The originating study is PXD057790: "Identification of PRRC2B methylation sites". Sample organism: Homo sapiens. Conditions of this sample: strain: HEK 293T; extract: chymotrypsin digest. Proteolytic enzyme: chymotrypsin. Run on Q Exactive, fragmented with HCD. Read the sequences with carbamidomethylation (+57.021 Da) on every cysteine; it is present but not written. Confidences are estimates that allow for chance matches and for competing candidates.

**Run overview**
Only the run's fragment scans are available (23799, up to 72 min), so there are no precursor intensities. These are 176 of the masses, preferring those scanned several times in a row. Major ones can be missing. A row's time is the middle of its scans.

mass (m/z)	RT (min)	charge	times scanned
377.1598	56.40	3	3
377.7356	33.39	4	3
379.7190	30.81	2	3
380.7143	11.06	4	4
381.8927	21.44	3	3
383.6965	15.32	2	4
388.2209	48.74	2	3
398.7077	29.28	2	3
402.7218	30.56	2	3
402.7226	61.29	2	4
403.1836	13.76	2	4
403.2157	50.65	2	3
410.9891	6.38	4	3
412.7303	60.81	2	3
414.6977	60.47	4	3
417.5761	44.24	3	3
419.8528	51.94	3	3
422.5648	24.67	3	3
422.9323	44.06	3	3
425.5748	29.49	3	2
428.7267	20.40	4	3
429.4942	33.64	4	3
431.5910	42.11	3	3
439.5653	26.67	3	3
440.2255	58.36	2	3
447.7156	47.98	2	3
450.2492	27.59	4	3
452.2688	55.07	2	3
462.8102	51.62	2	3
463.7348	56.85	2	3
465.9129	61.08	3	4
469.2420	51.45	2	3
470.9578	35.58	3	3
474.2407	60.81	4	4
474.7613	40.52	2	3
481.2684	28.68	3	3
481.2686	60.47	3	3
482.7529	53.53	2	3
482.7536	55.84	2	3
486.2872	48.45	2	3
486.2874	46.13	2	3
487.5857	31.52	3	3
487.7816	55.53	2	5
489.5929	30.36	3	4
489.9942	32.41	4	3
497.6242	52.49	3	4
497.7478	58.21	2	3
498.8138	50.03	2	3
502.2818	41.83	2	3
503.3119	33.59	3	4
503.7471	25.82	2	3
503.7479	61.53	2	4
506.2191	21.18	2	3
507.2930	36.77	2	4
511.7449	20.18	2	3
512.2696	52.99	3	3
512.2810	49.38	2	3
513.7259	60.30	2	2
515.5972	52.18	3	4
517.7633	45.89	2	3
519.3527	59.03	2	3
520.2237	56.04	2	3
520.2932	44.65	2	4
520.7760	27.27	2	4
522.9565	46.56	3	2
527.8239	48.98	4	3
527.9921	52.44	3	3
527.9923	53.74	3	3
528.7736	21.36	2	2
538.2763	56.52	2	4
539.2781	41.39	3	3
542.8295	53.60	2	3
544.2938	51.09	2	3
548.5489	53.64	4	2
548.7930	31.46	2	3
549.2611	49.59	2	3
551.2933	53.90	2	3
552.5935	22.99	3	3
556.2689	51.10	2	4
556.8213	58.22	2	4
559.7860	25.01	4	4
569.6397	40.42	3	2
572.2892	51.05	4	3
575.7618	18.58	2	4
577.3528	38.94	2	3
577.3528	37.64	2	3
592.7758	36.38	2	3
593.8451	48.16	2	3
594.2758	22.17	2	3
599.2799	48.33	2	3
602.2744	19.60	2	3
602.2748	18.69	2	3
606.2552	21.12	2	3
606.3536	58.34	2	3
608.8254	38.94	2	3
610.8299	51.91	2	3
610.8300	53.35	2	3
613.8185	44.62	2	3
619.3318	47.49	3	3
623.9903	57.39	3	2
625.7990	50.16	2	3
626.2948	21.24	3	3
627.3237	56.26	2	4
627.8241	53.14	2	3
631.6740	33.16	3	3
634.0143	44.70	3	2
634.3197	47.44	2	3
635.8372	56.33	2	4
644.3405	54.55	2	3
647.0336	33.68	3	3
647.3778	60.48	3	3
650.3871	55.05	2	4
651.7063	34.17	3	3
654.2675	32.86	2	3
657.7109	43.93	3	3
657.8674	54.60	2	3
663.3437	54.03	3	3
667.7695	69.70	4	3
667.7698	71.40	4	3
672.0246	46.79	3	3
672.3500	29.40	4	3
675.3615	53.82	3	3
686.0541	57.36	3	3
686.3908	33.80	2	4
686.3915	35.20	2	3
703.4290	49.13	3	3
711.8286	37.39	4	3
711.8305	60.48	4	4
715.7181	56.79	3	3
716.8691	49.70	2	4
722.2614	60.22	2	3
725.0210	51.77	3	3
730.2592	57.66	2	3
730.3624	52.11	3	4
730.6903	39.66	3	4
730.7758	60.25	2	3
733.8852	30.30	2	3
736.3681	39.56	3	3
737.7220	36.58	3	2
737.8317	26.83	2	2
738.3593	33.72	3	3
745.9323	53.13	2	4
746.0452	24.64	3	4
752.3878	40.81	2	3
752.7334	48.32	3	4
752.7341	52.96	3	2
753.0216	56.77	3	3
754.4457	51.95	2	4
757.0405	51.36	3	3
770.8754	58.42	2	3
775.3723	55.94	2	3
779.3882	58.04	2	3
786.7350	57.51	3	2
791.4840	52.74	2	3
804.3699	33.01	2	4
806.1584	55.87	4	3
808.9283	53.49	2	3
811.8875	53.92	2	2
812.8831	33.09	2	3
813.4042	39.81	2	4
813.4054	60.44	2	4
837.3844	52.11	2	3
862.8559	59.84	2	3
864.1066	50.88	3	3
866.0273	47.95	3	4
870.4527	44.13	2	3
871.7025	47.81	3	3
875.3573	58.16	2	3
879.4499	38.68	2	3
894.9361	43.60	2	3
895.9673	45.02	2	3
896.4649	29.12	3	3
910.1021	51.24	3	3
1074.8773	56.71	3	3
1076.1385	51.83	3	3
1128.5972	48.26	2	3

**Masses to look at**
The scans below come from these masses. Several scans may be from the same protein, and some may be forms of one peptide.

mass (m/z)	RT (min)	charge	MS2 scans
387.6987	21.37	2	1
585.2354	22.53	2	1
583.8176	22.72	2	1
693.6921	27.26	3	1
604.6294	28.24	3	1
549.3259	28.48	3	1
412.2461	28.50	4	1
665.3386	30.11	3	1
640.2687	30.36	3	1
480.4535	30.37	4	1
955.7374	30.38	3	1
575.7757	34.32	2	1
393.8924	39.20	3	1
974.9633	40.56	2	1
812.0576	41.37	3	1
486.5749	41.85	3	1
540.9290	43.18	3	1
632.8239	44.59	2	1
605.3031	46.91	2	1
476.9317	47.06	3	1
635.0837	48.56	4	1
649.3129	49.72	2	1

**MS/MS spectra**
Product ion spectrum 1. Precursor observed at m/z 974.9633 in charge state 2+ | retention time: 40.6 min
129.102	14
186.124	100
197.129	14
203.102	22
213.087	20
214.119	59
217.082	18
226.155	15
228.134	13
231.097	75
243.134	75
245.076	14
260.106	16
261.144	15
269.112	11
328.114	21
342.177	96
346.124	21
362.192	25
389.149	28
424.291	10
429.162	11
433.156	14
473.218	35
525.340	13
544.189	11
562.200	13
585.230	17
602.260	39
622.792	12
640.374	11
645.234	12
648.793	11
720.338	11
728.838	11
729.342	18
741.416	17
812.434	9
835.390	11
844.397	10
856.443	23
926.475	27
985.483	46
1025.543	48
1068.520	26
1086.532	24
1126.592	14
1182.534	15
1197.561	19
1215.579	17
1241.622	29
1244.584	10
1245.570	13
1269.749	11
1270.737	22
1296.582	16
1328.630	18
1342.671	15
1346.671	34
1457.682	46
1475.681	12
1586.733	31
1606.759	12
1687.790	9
Assignments: [(261.144, "y2 +EL"), (362.192, "y3 +T"), (1346.671, "y12"), (1606.759, "y14 +ME"), (214.119, "b2 +NV"), (342.177, "b3 +Q"), (473.218, "b4 +M"), (602.260, "b5 +E"), (926.475, "b8 +PKV"), (1025.543, "b9 +V"), (1126.592, "b10 +T"), (1241.622, "b11 +D"), (1342.671, "b12 +T"), (1457.682, "b13 +D"), (729.342, "b13^2+"), (1586.733, "b14 +E"), (1687.790, "b15 +T"), (844.397, "b15^2+"), (243.134, "y2-H2O"), (585.230, "b5-NH3"), (720.338, "b13-H2O^2+"), (835.390, "b15-H2O^2+"), (186.124, "a2"), (203.102, "ET-CO internal"), (213.087, "ET-H2O internal"), (217.082, "TD internal"), (226.155, "PK internal"), (228.134, "VQ internal"), (231.097, "ET internal"), (245.076, "DE internal"), (260.106, "QM internal"), (328.114, "TDE-H2O internal"), (346.124, "TDE internal"), (389.149, "QME internal"), (424.291, "PKVV internal"), (433.156, "TDTD internal"), (525.340, "PKVVT internal")]
Rank 1: NVQMEPKVVTDTDETEL via the M+1 peak, almost certain
From: Eukaryotic translation initiation factor 2 subunit 1 (EIF2S1, P05198)

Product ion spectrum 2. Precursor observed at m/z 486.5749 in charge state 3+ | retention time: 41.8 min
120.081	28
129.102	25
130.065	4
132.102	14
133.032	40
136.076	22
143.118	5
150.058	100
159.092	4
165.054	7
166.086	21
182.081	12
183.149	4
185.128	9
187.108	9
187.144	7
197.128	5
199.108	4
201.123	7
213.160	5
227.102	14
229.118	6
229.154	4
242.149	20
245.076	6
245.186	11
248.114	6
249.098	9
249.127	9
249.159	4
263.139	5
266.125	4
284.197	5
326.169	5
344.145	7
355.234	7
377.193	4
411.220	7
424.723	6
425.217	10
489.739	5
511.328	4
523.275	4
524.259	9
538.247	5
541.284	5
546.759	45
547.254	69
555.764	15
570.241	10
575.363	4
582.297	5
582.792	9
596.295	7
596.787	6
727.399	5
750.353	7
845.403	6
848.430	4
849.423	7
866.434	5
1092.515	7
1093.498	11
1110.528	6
Assignments: [(150.058, "y1 +M"), (249.127, "y2 +V"), (266.125, "b2 +QH"), (541.284, "b4 +KF"), (1110.528, "b9"), (555.764, "b9^2+"), (248.114, "b2-H2O"), (249.098, "b2-NH3"), (377.193, "b3-NH3"), (523.275, "b4-H2O"), (524.259, "b4-NH3"), (750.353, "b6-NH3"), (849.423, "b7-NH3"), (424.723, "b7-H2O^2+"), (425.217, "b7-NH3^2+"), (489.739, "b8-NH3^2+"), (1092.515, "b9-H2O"), (1093.498, "b9-NH3"), (546.759, "b9-H2O^2+"), (547.254, "b9-NH3^2+"), (596.295, "b10-H2O^2+"), (596.787, "b10-NH3^2+"), (199.108, "PE-CO internal"), (201.123, "EV-CO internal"), (227.102, "PE internal"), (229.118, "EV internal"), (245.076, "ED internal"), (326.169, "PEV internal"), (344.145, "VED internal"), (570.241, "PEVED internal"), (120.081, "Imm-F")]
Rank 1: QHKFPEVEDVVM, highly likely
From: Eukaryotic translation initiation factor 2 subunit 1 (EIF2S1, P05198)

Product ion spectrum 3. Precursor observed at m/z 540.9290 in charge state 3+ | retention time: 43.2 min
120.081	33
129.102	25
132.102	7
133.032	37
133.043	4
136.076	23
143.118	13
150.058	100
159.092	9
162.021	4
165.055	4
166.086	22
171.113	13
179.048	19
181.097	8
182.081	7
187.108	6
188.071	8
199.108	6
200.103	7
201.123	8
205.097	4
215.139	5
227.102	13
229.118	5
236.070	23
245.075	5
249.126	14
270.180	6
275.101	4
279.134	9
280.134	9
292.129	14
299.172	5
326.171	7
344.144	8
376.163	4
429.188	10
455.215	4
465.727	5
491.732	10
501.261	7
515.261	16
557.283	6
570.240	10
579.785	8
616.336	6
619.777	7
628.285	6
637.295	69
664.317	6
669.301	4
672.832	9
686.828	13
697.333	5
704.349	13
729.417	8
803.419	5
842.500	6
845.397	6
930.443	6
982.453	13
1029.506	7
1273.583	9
Compared with scan 2, this peptide measures about 163.06 Da heavier. Shared peaks include that scan's y1 and y2. Moved by the same mass, divided by the ion's charge: scan 2's b2 to 429.188 (b3 here), b4 to 704.349 (b5 here), b9 to 1273.583 (b10 here), b9^2+ to 637.295 (b10^2+ here).
Assignments: [(150.058, "y1 +M"), (249.126, "y2 +V"), (292.129, "b2 +YQ"), (429.188, "b3 +H"), (557.283, "b4 +K"), (704.349, "b5 +F"), (930.443, "b7 +PE"), (465.727, "b7^2+"), (1029.506, "b8 +V"), (515.261, "b8^2+"), (579.785, "b9^2+ +E"), (1273.583, "b10 +D"), (637.295, "b10^2+"), (686.828, "b11^2+ +V"), (275.101, "b2-NH3"), (628.285, "b10-H2O^2+"), (199.108, "PE-CO internal"), (201.123, "EV-CO internal"), (227.102, "PE internal"), (229.118, "EV internal"), (245.075, "ED internal"), (326.171, "PEV internal"), (344.144, "VED internal"), (455.215, "PEVE internal"), (570.240, "PEVED internal"), (120.081, "Imm-F"), (136.076, "Imm-Y")]
Rank 1: YQHKFPEVEDVVM, almost certain
From: Eukaryotic translation initiation factor 2 subunit 1 (EIF2S1, P05198)

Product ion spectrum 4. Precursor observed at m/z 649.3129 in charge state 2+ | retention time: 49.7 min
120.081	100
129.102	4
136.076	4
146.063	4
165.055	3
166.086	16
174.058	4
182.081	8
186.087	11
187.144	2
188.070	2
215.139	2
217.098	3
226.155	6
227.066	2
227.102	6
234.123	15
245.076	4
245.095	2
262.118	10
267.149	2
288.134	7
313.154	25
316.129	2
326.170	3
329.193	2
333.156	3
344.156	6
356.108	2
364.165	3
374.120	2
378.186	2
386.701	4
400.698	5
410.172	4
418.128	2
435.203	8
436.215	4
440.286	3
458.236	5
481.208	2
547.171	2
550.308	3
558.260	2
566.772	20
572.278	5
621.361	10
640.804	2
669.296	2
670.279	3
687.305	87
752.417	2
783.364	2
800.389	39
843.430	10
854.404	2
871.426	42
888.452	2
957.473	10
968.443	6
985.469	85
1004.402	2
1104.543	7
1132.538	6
Assignments: [(166.086, "y1 +F"), (313.154, "y2 +F"), (329.193, "b3 +RAT"), (458.236, "b4 +E"), (572.278, "b5 +N"), (687.305, "b6 +D"), (344.156, "b6^2+"), (800.389, "b7 +I"), (400.698, "b7^2+"), (871.426, "b8 +A"), (436.215, "b8^2+"), (985.469, "b9 +N"), (1132.538, "b10 +F"), (566.772, "b10^2+"), (410.172, "y3-NH3"), (481.208, "y4-NH3"), (669.296, "b6-H2O"), (670.279, "b6-NH3"), (783.364, "b7-NH3"), (854.404, "b8-NH3"), (968.443, "b9-NH3"), (558.260, "b10-NH3^2+"), (843.430, "a8"), (957.473, "a9"), (1104.543, "a10"), (640.804, "precursor-NH3^2+"), (186.087, "AN internal"), (234.123, "NF-CO internal"), (262.118, "NF internal"), (333.156, "ANF internal"), (120.081, "Imm-F")]
Rank 1: RATENDIANFF, almost certain
From: Heterogeneous nuclear ribonucleoprotein H3 (HNRNPH3, P31942)

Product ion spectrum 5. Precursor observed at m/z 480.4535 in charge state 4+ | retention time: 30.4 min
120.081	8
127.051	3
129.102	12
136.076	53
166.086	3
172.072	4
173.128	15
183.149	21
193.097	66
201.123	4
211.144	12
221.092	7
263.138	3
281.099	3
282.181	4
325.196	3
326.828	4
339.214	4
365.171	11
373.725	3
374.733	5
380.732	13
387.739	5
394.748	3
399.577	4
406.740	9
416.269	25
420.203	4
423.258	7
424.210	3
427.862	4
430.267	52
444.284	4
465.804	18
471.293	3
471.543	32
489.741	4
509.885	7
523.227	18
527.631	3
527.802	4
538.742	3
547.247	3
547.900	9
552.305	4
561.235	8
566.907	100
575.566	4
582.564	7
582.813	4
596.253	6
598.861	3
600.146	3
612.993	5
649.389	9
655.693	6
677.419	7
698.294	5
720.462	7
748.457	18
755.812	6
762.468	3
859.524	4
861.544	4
Assignments: [(420.203, "y4"), (489.741, "y8^2+"), (326.828, "y8^3+"), (547.247, "y9^2+ +D"), (365.171, "y9^3+"), (471.543, "y12^3+ +GFD"), (509.885, "y13^3+ +D"), (547.900, "y14^3+ +N"), (566.907, "y15^3+ +G"), (221.092, "b2 +GY"), (538.742, "y9-NH3^2+"), (596.253, "y10-NH3^2+"), (698.294, "y12-NH3^2+"), (755.812, "y13-NH3^2+"), (193.097, "a2"), (172.072, "GN internal"), (120.081, "Imm-F"), (136.076, "Imm-Y")]
Rank 1: GYGNDGFDDRMRDGRGM, more likely than not
From: Heterogeneous nuclear ribonucleoprotein H3 (HNRNPH3, P31942), if the peptide is right

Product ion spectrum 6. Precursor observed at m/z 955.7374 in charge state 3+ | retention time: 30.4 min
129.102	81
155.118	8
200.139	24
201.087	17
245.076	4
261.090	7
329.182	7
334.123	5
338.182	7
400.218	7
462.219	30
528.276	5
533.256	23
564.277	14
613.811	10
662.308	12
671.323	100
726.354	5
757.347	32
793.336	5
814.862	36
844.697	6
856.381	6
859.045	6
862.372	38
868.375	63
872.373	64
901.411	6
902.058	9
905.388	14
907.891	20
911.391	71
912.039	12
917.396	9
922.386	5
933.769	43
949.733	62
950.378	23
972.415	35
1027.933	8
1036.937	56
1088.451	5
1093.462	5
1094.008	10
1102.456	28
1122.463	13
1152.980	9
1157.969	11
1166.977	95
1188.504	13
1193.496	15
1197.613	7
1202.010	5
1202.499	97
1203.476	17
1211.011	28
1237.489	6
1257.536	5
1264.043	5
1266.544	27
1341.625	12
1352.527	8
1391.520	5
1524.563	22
Assignments: [(334.123, "y3 +AED"), (462.219, "y4 +K"), (533.256, "y5 +A"), (793.336, "y7 +ME"), (922.386, "y8 +E"), (1122.463, "y10 +AE"), (1237.489, "y11 +D"), (1352.527, "y12 +D"), (1524.563, "y14 +GD"), (528.276, "b4"), (564.277, "b9^2+"), (613.811, "b10^2+ +V"), (671.323, "b11^2+ +D"), (757.347, "b13^2+ +GD"), (814.862, "b14^2+ +D"), (872.373, "b15^2+ +D"), (907.891, "b16^2+ +A"), (972.415, "b17^2+ +E"), (1036.937, "b18^2+ +E"), (1102.456, "b19^2+ +M"), (1166.977, "b20^2+ +E"), (1202.499, "b21^2+ +A"), (1266.544, "b22^2+ +K"), (245.076, "y2-H2O"), (1027.933, "b18-H2O^2+"), (1157.969, "b20-H2O^2+"), (1193.496, "b21-H2O^2+"), (1257.536, "b22-H2O^2+"), (949.733, "precursor-H2O^3+"), (200.139, "AK internal"), (201.087, "AE internal"), (261.090, "EM internal"), (329.182, "EAK internal"), (400.218, "EAKA internal")]
Rank 1: ERLERENAEVDGDDDAEEMEAKAED, almost certain
From: Eukaryotic translation initiation factor 2 subunit 1 (EIF2S1, P05198)

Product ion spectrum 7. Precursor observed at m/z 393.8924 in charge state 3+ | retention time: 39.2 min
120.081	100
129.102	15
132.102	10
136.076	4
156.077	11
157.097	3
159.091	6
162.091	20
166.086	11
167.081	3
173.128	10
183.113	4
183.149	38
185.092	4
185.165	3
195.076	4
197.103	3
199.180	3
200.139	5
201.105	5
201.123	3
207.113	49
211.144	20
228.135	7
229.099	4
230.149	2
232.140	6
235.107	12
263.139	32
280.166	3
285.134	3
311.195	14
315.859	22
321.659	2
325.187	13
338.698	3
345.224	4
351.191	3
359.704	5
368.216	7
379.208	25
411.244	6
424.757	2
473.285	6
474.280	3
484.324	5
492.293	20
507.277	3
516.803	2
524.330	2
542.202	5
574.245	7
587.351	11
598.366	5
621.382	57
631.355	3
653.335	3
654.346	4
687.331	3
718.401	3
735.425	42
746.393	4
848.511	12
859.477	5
Assignments: [(156.077, "y1 +H"), (411.244, "y3 +RV"), (524.330, "y4 +I"), (621.382, "y5 +P"), (311.195, "y5^2+"), (735.425, "y6 +N"), (368.216, "y6^2+"), (848.511, "y7 +L"), (424.757, "y7^2+"), (473.285, "y8^2+ +P"), (315.859, "y8^3+"), (516.803, "y9^2+ +S"), (235.107, "b2 +FS"), (718.401, "y6-NH3"), (359.704, "y6-NH3^2+"), (207.113, "a2"), (157.097, "SP-CO internal"), (167.081, "SP-H2O internal"), (183.149, "PL-CO internal"), (185.092, "SP internal"), (200.139, "LN-CO internal"), (211.144, "PL internal"), (228.135, "LN internal"), (325.187, "PLN internal"), (120.081, "Imm-F")]
Rank 1: FSPLNPIRVH, almost certain
From: Heterogeneous nuclear ribonucleoprotein H3 (HNRNPH3, P31942)

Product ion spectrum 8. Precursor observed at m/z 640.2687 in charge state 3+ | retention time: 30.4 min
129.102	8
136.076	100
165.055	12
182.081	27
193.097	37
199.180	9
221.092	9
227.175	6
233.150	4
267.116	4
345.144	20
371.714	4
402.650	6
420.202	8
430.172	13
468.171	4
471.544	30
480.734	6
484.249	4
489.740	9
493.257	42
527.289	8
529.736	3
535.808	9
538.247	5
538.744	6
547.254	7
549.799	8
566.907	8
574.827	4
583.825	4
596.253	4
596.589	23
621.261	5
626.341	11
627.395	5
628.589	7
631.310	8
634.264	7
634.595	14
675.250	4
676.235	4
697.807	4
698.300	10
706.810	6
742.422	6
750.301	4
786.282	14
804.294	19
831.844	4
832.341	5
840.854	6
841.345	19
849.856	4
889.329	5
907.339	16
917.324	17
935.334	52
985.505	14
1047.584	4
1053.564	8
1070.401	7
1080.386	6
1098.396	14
Assignments: [(420.202, "y4"), (489.740, "y8^2+"), (547.254, "y9^2+ +D"), (706.810, "y12^2+ +GFD"), (849.856, "y15^2+ +GND"), (566.907, "y15^3+"), (621.261, "y16^3+ +Y"), (221.092, "b2 +GY"), (750.301, "b13^2+"), (480.734, "y8-H2O^2+"), (538.247, "y9-H2O^2+"), (538.744, "y9-NH3^2+"), (596.253, "y10-NH3^2+"), (697.807, "y12-H2O^2+"), (698.300, "y12-NH3^2+"), (840.854, "y15-H2O^2+"), (841.345, "y15-NH3^2+"), (193.097, "a2"), (634.264, "precursor-H2O^3+"), (634.595, "precursor-NH3^3+"), (136.076, "Imm-Y")]
Rank 1: GYGNDGFDDRMRDGRGM, highly likely
From: Heterogeneous nuclear ribonucleoprotein H3 (HNRNPH3, P31942)

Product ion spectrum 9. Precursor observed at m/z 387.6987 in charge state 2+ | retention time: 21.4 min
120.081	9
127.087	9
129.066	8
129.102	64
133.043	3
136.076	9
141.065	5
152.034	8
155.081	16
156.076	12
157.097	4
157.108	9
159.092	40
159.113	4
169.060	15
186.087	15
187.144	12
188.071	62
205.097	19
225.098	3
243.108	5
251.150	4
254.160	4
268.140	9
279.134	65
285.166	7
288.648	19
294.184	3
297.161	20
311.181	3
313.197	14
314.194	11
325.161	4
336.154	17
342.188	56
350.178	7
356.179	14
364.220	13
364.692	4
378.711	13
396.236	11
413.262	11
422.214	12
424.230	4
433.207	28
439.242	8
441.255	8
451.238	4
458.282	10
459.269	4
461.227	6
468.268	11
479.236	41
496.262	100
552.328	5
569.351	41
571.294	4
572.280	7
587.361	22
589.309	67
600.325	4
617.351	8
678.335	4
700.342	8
Assignments: [(279.134, "y2 +PY"), (336.154, "y3 +G"), (433.207, "y4 +P"), (589.309, "y5 +R"), (186.087, "b2 +GQ"), (342.188, "b3 +R"), (439.242, "b4 +P"), (496.262, "b5 +G"), (297.161, "b6^2+ +P"), (572.280, "y5-NH3"), (700.342, "y6-NH3"), (169.060, "b2-NH3"), (325.161, "b3-NH3"), (422.214, "b4-NH3"), (479.236, "b5-NH3"), (288.648, "b6-NH3^2+"), (314.194, "a3"), (468.268, "a5"), (127.087, "PG-CO internal"), (155.081, "PG internal"), (254.160, "RP internal"), (285.166, "QR internal"), (311.181, "RPG internal"), (136.076, "Imm-Y")]
Rank 1: GQRPGPY, almost certain
From: Heterogeneous nuclear ribonucleoprotein H3 (HNRNPH3, P31942)

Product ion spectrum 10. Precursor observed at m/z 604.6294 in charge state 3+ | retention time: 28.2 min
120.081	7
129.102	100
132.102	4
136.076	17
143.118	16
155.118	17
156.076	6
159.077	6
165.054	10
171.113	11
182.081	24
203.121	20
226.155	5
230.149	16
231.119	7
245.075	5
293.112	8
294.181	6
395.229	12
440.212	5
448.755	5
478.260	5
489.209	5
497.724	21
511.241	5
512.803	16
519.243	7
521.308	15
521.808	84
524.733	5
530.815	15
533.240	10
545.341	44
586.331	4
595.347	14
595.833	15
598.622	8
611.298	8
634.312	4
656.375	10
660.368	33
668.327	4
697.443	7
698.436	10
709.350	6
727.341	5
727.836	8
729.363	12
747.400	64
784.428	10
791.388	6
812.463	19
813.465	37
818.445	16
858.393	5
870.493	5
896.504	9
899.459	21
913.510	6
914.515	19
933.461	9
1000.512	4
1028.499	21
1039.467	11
Assignments: [(132.102, "y1 +L"), (545.341, "y5"), (660.368, "y6 +D"), (747.400, "y7 +S"), (818.445, "y8 +A"), (933.461, "y9 +D"), (727.341, "y14^2+"), (791.388, "y15^2+ +K"), (231.119, "b2 +VM"), (611.298, "b5 +KHN[Deamidated]"), (668.327, "b6 +G"), (440.212, "b8^2+ +PN"), (497.724, "b9^2+ +D"), (533.240, "b10^2+ +A"), (478.260, "b4-H2O"), (489.209, "b9-NH3^2+"), (524.733, "b10-NH3^2+"), (203.121, "a2"), (598.622, "precursor-H2O^3+"), (727.836, "y14^2+ isotope")]
Rank 1: VMKHN[Deamidated]GPNDASDGTVRL, almost certain
From: Heterogeneous nuclear ribonucleoprotein H3 (HNRNPH3, P31942)

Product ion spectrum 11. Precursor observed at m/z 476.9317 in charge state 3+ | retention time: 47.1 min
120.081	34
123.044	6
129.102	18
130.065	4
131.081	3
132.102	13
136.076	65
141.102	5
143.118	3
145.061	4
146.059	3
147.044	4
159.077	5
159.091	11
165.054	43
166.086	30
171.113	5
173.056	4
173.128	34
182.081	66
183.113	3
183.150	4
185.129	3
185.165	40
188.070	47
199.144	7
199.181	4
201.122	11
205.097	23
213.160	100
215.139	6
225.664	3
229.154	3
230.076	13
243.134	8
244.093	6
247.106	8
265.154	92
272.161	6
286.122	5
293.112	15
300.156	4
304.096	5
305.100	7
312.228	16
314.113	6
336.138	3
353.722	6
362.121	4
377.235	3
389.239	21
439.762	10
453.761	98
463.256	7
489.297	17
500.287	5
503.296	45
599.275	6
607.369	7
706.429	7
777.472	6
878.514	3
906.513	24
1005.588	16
Assignments: [(182.081, "y1 +Y"), (201.122, "b2 +SI"), (607.369, "b5 +LRH"), (706.429, "b6 +V"), (353.722, "b6^2+"), (777.472, "b7 +A"), (389.239, "b7^2+"), (906.513, "b8 +E"), (453.761, "b8^2+"), (1005.588, "b9 +V"), (503.296, "b9^2+"), (293.112, "y2-H2O"), (183.113, "b2-H2O"), (173.128, "a2"), (878.514, "a8"), (300.156, "VAE internal"), (136.076, "Imm-Y")]
Rank 1: SILRHVAEVLEY, almost certain
From: Eukaryotic translation initiation factor 2 subunit 1 (EIF2S1, P05198)

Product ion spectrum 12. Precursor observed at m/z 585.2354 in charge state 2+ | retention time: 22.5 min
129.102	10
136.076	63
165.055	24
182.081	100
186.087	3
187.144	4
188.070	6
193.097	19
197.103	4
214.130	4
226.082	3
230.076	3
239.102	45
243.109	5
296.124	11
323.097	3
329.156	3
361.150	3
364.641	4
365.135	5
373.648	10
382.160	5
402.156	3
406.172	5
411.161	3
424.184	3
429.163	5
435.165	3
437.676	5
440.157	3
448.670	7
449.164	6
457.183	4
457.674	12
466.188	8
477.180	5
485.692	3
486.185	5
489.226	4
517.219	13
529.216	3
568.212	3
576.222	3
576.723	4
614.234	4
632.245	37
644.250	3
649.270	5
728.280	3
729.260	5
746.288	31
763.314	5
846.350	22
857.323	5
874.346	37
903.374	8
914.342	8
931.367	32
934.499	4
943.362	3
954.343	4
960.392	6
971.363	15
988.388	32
Assignments: [(182.081, "y1 +Y"), (239.102, "y2 +G"), (296.124, "y3 +G"), (424.184, "y4 +Q"), (214.130, "b2 +GR"), (329.156, "b3 +D"), (517.219, "b5 +GM"), (632.245, "b6 +D"), (746.288, "b7 +N"), (373.648, "b7^2+"), (874.346, "b8 +Q"), (437.676, "b8^2+"), (931.367, "b9 +G"), (466.188, "b9^2+"), (988.388, "b10 +G"), (406.172, "y4-H2O"), (197.103, "b2-NH3"), (614.234, "b6-H2O"), (728.280, "b7-H2O"), (729.260, "b7-NH3"), (364.641, "b7-H2O^2+"), (365.135, "b7-NH3^2+"), (857.323, "b8-NH3"), (429.163, "b8-NH3^2+"), (914.342, "b9-NH3"), (457.183, "b9-H2O^2+"), (457.674, "b9-NH3^2+"), (971.363, "b10-NH3"), (485.692, "b10-H2O^2+"), (486.185, "b10-NH3^2+"), (489.226, "a5"), (846.350, "a8"), (903.374, "a9"), (960.392, "a10"), (576.723, "precursor-NH3^2+"), (186.087, "QG internal"), (230.076, "DN internal"), (243.109, "NQ internal"), (136.076, "Imm-Y")]
Rank 1: GRDGMDNQGGY, almost certain
From: Heterogeneous nuclear ribonucleoprotein H3 (HNRNPH3, P31942)

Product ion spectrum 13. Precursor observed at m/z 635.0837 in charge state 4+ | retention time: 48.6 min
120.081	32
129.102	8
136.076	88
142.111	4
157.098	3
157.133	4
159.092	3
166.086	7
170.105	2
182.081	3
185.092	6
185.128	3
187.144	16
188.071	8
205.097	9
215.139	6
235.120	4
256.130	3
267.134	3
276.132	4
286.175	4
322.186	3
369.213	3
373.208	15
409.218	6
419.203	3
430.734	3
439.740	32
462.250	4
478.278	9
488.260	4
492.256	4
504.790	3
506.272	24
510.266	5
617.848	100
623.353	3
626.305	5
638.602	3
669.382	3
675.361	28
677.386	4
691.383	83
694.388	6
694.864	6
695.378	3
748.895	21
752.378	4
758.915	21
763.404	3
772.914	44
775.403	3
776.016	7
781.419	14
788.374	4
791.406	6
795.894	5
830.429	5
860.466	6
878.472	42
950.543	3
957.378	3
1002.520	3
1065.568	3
Assignments: nothing assigned
Rank 1: unknown

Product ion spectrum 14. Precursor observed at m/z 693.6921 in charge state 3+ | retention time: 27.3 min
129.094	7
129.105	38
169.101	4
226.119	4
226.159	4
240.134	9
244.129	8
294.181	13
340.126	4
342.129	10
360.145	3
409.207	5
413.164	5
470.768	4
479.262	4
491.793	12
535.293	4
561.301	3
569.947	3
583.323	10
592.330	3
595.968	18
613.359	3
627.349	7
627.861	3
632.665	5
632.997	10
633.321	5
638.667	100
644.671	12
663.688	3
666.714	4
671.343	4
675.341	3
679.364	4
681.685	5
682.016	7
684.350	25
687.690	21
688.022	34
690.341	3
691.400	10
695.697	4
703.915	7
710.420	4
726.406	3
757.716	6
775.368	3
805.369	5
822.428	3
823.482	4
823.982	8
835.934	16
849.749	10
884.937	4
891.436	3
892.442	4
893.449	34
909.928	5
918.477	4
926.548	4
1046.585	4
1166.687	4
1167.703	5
Assignments: [(294.181, "y2 +KF"), (409.207, "y3 +D"), (569.947, "y14^3+"), (470.768, "b8^2+"), (535.293, "b9^2+ +E"), (627.349, "b11^2+ +AI"), (691.400, "b12^2+ +K"), (835.934, "b14^2+ +CE"), (893.449, "b15^2+ +D"), (884.937, "b15-NH3^2+"), (687.690, "precursor-H2O^3+"), (688.022, "precursor-NH3^3+")]
Rank 1: SKRRVSPEEAIKCEDKF, highly likely
From: Eukaryotic translation initiation factor 2 subunit 1 (EIF2S1, P05198)

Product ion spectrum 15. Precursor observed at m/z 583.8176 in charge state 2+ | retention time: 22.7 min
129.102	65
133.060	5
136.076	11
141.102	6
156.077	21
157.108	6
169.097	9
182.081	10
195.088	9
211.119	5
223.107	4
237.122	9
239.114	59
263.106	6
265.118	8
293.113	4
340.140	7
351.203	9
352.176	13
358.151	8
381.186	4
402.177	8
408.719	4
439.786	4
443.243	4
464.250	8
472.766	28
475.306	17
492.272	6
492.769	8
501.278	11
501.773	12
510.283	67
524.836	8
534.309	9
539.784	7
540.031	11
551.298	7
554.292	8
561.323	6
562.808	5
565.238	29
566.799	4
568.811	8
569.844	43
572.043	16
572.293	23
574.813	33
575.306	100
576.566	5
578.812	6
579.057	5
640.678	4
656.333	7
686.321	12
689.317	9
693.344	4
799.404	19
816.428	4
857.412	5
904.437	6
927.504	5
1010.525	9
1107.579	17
Assignments: [(223.107, "y2 +GF"), (351.203, "y3 +K"), (1010.525, "y9"), (352.176, "b6^2+"), (816.428, "b7 +I"), (408.719, "b7^2+"), (472.766, "b8^2+ +K"), (501.278, "b9^2+ +G"), (686.321, "b6-NH3"), (799.404, "b7-NH3"), (927.504, "b8-NH3"), (464.250, "b8-NH3^2+"), (492.272, "b9-H2O^2+"), (492.769, "b9-NH3^2+"), (574.813, "precursor-H2O^2+"), (575.306, "precursor-NH3^2+")]
Rank 1: RSSRSEIKGF, almost certain
From: Heterogeneous nuclear ribonucleoprotein H3 (HNRNPH3, P31942)

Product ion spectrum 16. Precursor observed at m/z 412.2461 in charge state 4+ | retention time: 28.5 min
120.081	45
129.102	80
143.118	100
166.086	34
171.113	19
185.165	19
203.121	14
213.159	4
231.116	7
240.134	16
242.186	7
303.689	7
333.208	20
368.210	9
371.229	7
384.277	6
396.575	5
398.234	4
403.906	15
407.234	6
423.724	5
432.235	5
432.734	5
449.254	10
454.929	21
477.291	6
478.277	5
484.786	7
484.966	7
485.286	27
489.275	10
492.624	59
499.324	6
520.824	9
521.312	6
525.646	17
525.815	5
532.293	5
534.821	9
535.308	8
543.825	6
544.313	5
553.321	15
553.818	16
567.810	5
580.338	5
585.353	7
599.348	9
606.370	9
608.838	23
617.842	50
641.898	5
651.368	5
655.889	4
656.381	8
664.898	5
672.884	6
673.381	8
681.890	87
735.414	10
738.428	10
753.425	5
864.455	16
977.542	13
Assignments: [(166.086, "y1 +F"), (478.277, "y4 +RGV"), (606.370, "y5 +K"), (303.689, "y5^2+"), (735.414, "y6 +E"), (368.210, "y6^2+"), (864.455, "y7 +E"), (432.734, "y7^2+"), (977.542, "y8 +I"), (489.275, "y8^2+"), (553.321, "y9^2+ +K"), (617.842, "y10^2+ +E"), (681.890, "y11^2+ +K"), (454.929, "y11^3+"), (738.428, "y12^2+ +I"), (492.624, "y12^3+"), (525.646, "y13^3+ +V"), (171.113, "b2 +AV"), (423.724, "y7-H2O^2+"), (544.313, "y9-H2O^2+"), (608.838, "y10-H2O^2+"), (672.884, "y11-H2O^2+"), (673.381, "y11-NH3^2+"), (143.118, "a2"), (185.165, "VI-CO internal"), (213.159, "VI internal"), (242.186, "IK internal"), (371.229, "IKE internal"), (499.324, "IKEK internal"), (120.081, "Imm-F"), (553.818, "y9^2+ isotope")]
Rank 1: AVIKEKIEEKRGVF, almost certain
From: Eukaryotic translation initiation factor 2 subunit 1 (EIF2S1, P05198)

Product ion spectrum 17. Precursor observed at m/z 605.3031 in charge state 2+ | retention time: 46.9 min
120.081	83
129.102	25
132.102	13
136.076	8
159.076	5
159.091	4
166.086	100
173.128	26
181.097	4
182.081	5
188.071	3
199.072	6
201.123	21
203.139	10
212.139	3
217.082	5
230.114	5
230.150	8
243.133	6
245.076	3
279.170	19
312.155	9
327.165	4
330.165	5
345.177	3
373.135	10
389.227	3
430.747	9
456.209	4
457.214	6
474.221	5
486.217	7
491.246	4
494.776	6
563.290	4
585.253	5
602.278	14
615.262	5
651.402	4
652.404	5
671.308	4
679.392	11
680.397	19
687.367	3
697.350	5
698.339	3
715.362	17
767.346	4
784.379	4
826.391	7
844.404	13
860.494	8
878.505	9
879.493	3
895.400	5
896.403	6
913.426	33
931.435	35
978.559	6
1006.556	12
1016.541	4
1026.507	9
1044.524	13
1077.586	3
Assignments: [(166.086, "y1 +F"), (279.170, "y2 +L"), (230.150, "b2 +TK"), (345.177, "b3 +D"), (474.221, "b4 +E"), (602.278, "b5 +Q"), (715.362, "b6 +L"), (844.404, "b7 +E"), (931.435, "b8 +S"), (1044.524, "b9 +L"), (212.139, "b2-H2O"), (327.165, "b3-H2O"), (456.209, "b4-H2O"), (585.253, "b5-NH3"), (697.350, "b6-H2O"), (698.339, "b6-NH3"), (826.391, "b7-H2O"), (913.426, "b8-H2O"), (457.214, "b8-H2O^2+"), (1026.507, "b9-H2O"), (687.367, "a6"), (173.128, "SL-CO internal"), (199.072, "ES-H2O internal"), (201.123, "SL internal"), (217.082, "ES internal"), (243.133, "LE internal"), (245.076, "DE internal"), (312.155, "LES-H2O internal"), (330.165, "LES internal"), (373.135, "DEQ internal"), (486.217, "DEQL internal"), (120.081, "Imm-F")]
Rank 1: TKDEQLESLF, almost certain
From: Eukaryotic translation initiation factor 2 subunit 1 (EIF2S1, P05198)

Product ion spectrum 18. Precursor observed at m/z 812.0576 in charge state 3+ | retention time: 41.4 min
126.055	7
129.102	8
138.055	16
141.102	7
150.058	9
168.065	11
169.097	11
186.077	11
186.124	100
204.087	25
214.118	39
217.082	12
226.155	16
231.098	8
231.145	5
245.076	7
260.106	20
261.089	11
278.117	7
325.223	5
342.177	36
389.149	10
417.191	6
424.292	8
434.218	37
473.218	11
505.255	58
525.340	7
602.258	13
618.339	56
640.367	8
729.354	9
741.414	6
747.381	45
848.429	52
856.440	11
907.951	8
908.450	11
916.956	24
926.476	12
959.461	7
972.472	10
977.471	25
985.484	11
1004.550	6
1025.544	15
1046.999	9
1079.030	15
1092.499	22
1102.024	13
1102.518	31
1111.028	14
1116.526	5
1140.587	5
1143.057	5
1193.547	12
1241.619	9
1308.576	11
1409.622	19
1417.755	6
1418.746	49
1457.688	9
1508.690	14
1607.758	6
Assignments: [(150.058, "y1 +M"), (278.117, "y2 +Q"), (434.218, "y3 +R"), (505.255, "y4 +A"), (618.339, "y5 +L"), (747.381, "y6 +E"), (848.429, "y7 +T"), (977.471, "y8 +E"), (1092.499, "y9 +D"), (1193.547, "y10 +T"), (1308.576, "y11 +D"), (1409.622, "y12 +T"), (1508.690, "y13 +V"), (1607.758, "y14 +V"), (916.956, "y16^2+ +PK"), (1046.999, "y18^2+ +ME"), (1111.028, "y19^2+ +Q"), (214.118, "b2 +NV"), (342.177, "b3 +Q"), (473.218, "b4 +M"), (602.258, "b5 +E"), (926.476, "b8 +PKV"), (1025.544, "b9 +V"), (1241.619, "b11 +TD"), (1457.688, "b13 +TD"), (729.354, "b13^2+"), (1079.030, "b19^2+"), (1143.057, "b20^2+ +Q"), (260.106, "y2-H2O"), (261.089, "y2-NH3"), (417.191, "y3-NH3"), (959.461, "y8-H2O"), (907.951, "y16-H2O^2+"), (972.472, "y17-H2O^2+"), (1102.024, "y19-H2O^2+"), (1102.518, "y19-NH3^2+"), (186.124, "a2"), (217.082, "TD internal"), (226.155, "PK internal"), (231.098, "ET internal"), (245.076, "DE internal"), (325.223, "PKV internal"), (389.149, "QME internal"), (424.292, "PKVV internal"), (525.340, "PKVVT internal"), (640.367, "PKVVTD internal"), (908.450, "y16-H2O^2+ isotope")]
Rank 1: NVQMEPKVVTDTDETELARQM, almost certain
From: Eukaryotic translation initiation factor 2 subunit 1 (EIF2S1, P05198)

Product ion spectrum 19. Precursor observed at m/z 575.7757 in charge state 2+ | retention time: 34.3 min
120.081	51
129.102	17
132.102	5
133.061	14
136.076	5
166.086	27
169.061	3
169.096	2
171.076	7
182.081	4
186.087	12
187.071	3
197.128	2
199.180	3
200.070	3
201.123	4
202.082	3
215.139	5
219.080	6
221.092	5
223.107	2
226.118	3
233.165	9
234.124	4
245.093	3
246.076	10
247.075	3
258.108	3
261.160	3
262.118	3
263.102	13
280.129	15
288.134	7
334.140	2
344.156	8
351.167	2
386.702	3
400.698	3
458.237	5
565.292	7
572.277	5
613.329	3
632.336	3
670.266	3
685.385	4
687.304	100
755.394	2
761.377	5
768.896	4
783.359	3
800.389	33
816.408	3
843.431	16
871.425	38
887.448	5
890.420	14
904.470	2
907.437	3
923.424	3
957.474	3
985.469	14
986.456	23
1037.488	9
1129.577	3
Relative to scan 4, the neutral mass is about 147.07 Da lighter. Recurring here: scan 4's b5, b6, b6^2+, b7, b7^2+, b8, b9 and y1.
Assignments: [(166.086, "y1 +F"), (280.129, "y2 +N"), (351.167, "y3 +A"), (458.237, "b4"), (572.277, "b5 +N"), (687.304, "b6 +D"), (344.156, "b6^2+"), (800.389, "b7 +I"), (400.698, "b7^2+"), (871.425, "b8 +A"), (985.469, "b9 +N"), (262.118, "y2-H2O"), (263.102, "y2-NH3"), (334.140, "y3-NH3"), (783.359, "b7-NH3"), (843.431, "a8"), (957.474, "a9"), (186.087, "AN internal"), (120.081, "Imm-F")]
Rank 1: RATENDIANF, almost certain
From: Heterogeneous nuclear ribonucleoprotein H3 (HNRNPH3, P31942)

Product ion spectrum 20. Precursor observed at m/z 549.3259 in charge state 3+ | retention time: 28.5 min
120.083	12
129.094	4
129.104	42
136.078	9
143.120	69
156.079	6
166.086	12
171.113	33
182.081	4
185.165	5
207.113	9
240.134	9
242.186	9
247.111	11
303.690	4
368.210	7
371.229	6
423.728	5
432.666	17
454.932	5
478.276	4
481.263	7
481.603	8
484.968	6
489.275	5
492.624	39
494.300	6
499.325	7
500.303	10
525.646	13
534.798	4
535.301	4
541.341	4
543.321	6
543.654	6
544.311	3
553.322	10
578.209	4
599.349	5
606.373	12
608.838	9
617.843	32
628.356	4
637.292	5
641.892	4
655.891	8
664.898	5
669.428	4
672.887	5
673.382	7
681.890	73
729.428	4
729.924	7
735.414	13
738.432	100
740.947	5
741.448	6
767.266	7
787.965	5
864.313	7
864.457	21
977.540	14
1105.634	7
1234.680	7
The same neutral mass as scan 16, in a different charge state and at about the same time. The peaks in common include scan 16's y8^2+, y9^2+, y10^2+, y11^2+, y11^3+, y12^2+, y12^3+ and y13^3+.
Assignments: [(166.086, "y1 +F"), (478.276, "y4 +RGV"), (606.373, "y5 +K"), (303.690, "y5^2+"), (735.414, "y6 +E"), (368.210, "y6^2+"), (864.457, "y7 +E"), (977.540, "y8 +I"), (489.275, "y8^2+"), (1105.634, "y9 +K"), (553.322, "y9^2+"), (1234.680, "y10 +E"), (617.843, "y10^2+"), (681.890, "y11^2+ +K"), (454.932, "y11^3+"), (738.432, "y12^2+ +I"), (492.624, "y12^3+"), (787.965, "y13^2+ +V"), (525.646, "y13^3+"), (171.113, "b2 +AV"), (669.428, "b6"), (740.947, "b13^2+"), (423.728, "y7-H2O^2+"), (544.311, "y9-H2O^2+"), (608.838, "y10-H2O^2+"), (672.887, "y11-H2O^2+"), (673.382, "y11-NH3^2+"), (729.428, "y12-H2O^2+"), (729.924, "y12-NH3^2+"), (143.120, "a2"), (543.321, "precursor-H2O^3+"), (543.654, "precursor-NH3^3+"), (242.186, "IK internal"), (371.229, "IKE internal"), (499.325, "IKEK internal"), (120.083, "Imm-F"), (741.448, "b13^2+ isotope")]
Rank 1: AVIKEKIEEKRGVF, almost certain
From: Eukaryotic translation initiation factor 2 subunit 1 (EIF2S1, P05198)

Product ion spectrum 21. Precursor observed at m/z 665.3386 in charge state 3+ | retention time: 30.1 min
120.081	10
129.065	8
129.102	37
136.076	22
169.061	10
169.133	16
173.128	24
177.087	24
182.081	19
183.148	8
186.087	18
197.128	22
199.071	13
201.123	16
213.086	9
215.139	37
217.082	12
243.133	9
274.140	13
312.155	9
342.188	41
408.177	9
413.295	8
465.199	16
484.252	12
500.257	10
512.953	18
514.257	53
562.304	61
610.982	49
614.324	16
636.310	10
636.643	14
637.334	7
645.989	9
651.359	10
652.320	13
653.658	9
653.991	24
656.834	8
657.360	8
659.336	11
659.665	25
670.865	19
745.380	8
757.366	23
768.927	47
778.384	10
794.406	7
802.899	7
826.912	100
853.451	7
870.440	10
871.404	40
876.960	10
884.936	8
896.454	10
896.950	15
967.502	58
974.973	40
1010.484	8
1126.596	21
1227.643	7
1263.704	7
Assignments: [(182.081, "y1 +Y"), (757.366, "y7"), (870.440, "y8 +I"), (967.502, "y9 +P"), (484.252, "y9^2+"), (562.304, "y10^2+ +R"), (778.384, "y14^2+"), (826.912, "y15^2+ +P"), (186.087, "b2 +GQ"), (342.188, "b3 +R"), (871.404, "b8"), (514.257, "b9^2+ +R"), (896.454, "y16-NH3^2+"), (169.061, "b2-NH3"), (1010.484, "b9-NH3"), (659.336, "precursor-H2O^3+"), (659.665, "precursor-NH3^3+"), (136.076, "Imm-Y"), (896.950, "y16-NH3^2+ isotope")]
Rank 1: GQRPGPYDRPIGGR[Dimethyl]GGYY, less likely
From: Heterogeneous nuclear ribonucleoprotein H3 (HNRNPH3, P31942), if the peptide is right

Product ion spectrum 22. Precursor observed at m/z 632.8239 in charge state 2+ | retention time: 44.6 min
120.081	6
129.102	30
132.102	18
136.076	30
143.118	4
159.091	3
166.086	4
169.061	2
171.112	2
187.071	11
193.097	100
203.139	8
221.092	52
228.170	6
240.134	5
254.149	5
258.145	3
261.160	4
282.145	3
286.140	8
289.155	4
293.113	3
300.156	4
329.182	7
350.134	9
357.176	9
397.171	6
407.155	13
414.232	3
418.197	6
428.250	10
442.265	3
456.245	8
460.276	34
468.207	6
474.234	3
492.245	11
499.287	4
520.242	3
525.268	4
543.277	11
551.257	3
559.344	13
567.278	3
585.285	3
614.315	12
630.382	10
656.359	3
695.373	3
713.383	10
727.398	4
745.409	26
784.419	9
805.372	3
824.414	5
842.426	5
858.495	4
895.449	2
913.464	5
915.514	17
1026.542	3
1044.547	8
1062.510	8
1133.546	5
Assignments: [(132.102, "y1 +L"), (203.139, "y2 +A"), (460.276, "y4 +KE"), (559.344, "y5 +V"), (630.382, "y6 +A"), (745.409, "y7 +D"), (858.495, "y8 +I"), (915.514, "y9 +G"), (1044.547, "y10 +E"), (221.092, "b2 +GY"), (350.134, "b3 +E"), (407.155, "b4 +G"), (520.242, "b5 +I"), (805.372, "b8 +DAV"), (1062.510, "b10 +KE"), (1133.546, "b11 +A"), (567.278, "b11^2+"), (442.265, "y4-H2O"), (727.398, "y7-H2O"), (1026.542, "y10-H2O"), (193.097, "a2"), (492.245, "a5"), (143.118, "GI-CO internal"), (169.061, "EG-H2O internal"), (171.112, "GI internal"), (187.071, "EG internal"), (228.170, "VK internal"), (240.134, "KE-H2O internal"), (258.145, "KE internal"), (282.145, "EGI-H2O internal"), (286.140, "GID internal"), (293.113, "YE internal"), (300.156, "EGI internal"), (329.182, "KEA internal"), (357.176, "GIDA internal"), (414.232, "DAVK internal"), (428.250, "AVKE internal"), (136.076, "Imm-Y")]
Rank 1: GYEGIDAVKEAL, almost certain
From: Eukaryotic translation initiation factor 2 subunit 1 (EIF2S1, P05198)

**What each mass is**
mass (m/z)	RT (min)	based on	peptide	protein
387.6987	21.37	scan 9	GQRPGPY	HNRNPH3
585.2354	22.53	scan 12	GRDGMDNQGGY	HNRNPH3
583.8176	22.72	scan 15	RSSRSEIKGF	HNRNPH3
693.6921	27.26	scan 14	SKRRVSPEEAIKCEDKF	EIF2S1
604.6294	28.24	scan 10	VMKHN[Deamidated]GPNDASDGTVRL	HNRNPH3
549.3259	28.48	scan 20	AVIKEKIEEKRGVF	EIF2S1
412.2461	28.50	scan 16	AVIKEKIEEKRGVF	EIF2S1
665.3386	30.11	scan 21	GQRPGPYDRPIGGR[Dimethyl]GGYY (only a guess)	HNRNPH3, if the peptide is right
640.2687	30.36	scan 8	GYGNDGFDDRMRDGRGM	HNRNPH3
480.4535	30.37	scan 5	GYGNDGFDDRMRDGRGM (uncertain)	HNRNPH3, if the peptide is right
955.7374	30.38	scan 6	ERLERENAEVDGDDDAEEMEAKAED	EIF2S1
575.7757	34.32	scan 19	RATENDIANF	HNRNPH3
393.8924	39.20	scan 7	FSPLNPIRVH	HNRNPH3
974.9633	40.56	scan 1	NVQMEPKVVTDTDETEL via the M+1 peak	EIF2S1
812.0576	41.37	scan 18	NVQMEPKVVTDTDETELARQM	EIF2S1
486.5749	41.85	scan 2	QHKFPEVEDVVM	EIF2S1
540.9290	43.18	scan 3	YQHKFPEVEDVVM	EIF2S1
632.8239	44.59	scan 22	GYEGIDAVKEAL	EIF2S1
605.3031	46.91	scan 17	TKDEQLESLF	EIF2S1
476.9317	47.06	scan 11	SILRHVAEVLEY	EIF2S1
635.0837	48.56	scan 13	unassigned	-
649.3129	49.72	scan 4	RATENDIANFF	HNRNPH3

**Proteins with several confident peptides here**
- Scans 1, 2, 3, 6, 11, 14, 16, 17, 18, 20 and 22: 10 peptides of Eukaryotic translation initiation factor 2 subunit 1 (EIF2S1, P05198). These scans cover residues 9-21, 86-102, 110-131, 201-212 and 256-315 of its 315 residues.
- Scans 4, 7, 8, 9, 10, 12, 15 and 19: 8 peptides of Heterogeneous nuclear ribonucleoprotein H3 (HNRNPH3, P31942). These scans cover residues 4-20, 90-99, 108-114, 160-176, 205-224 and 286-296 of its 346 residues. Scans 5 and 21 may belong here too.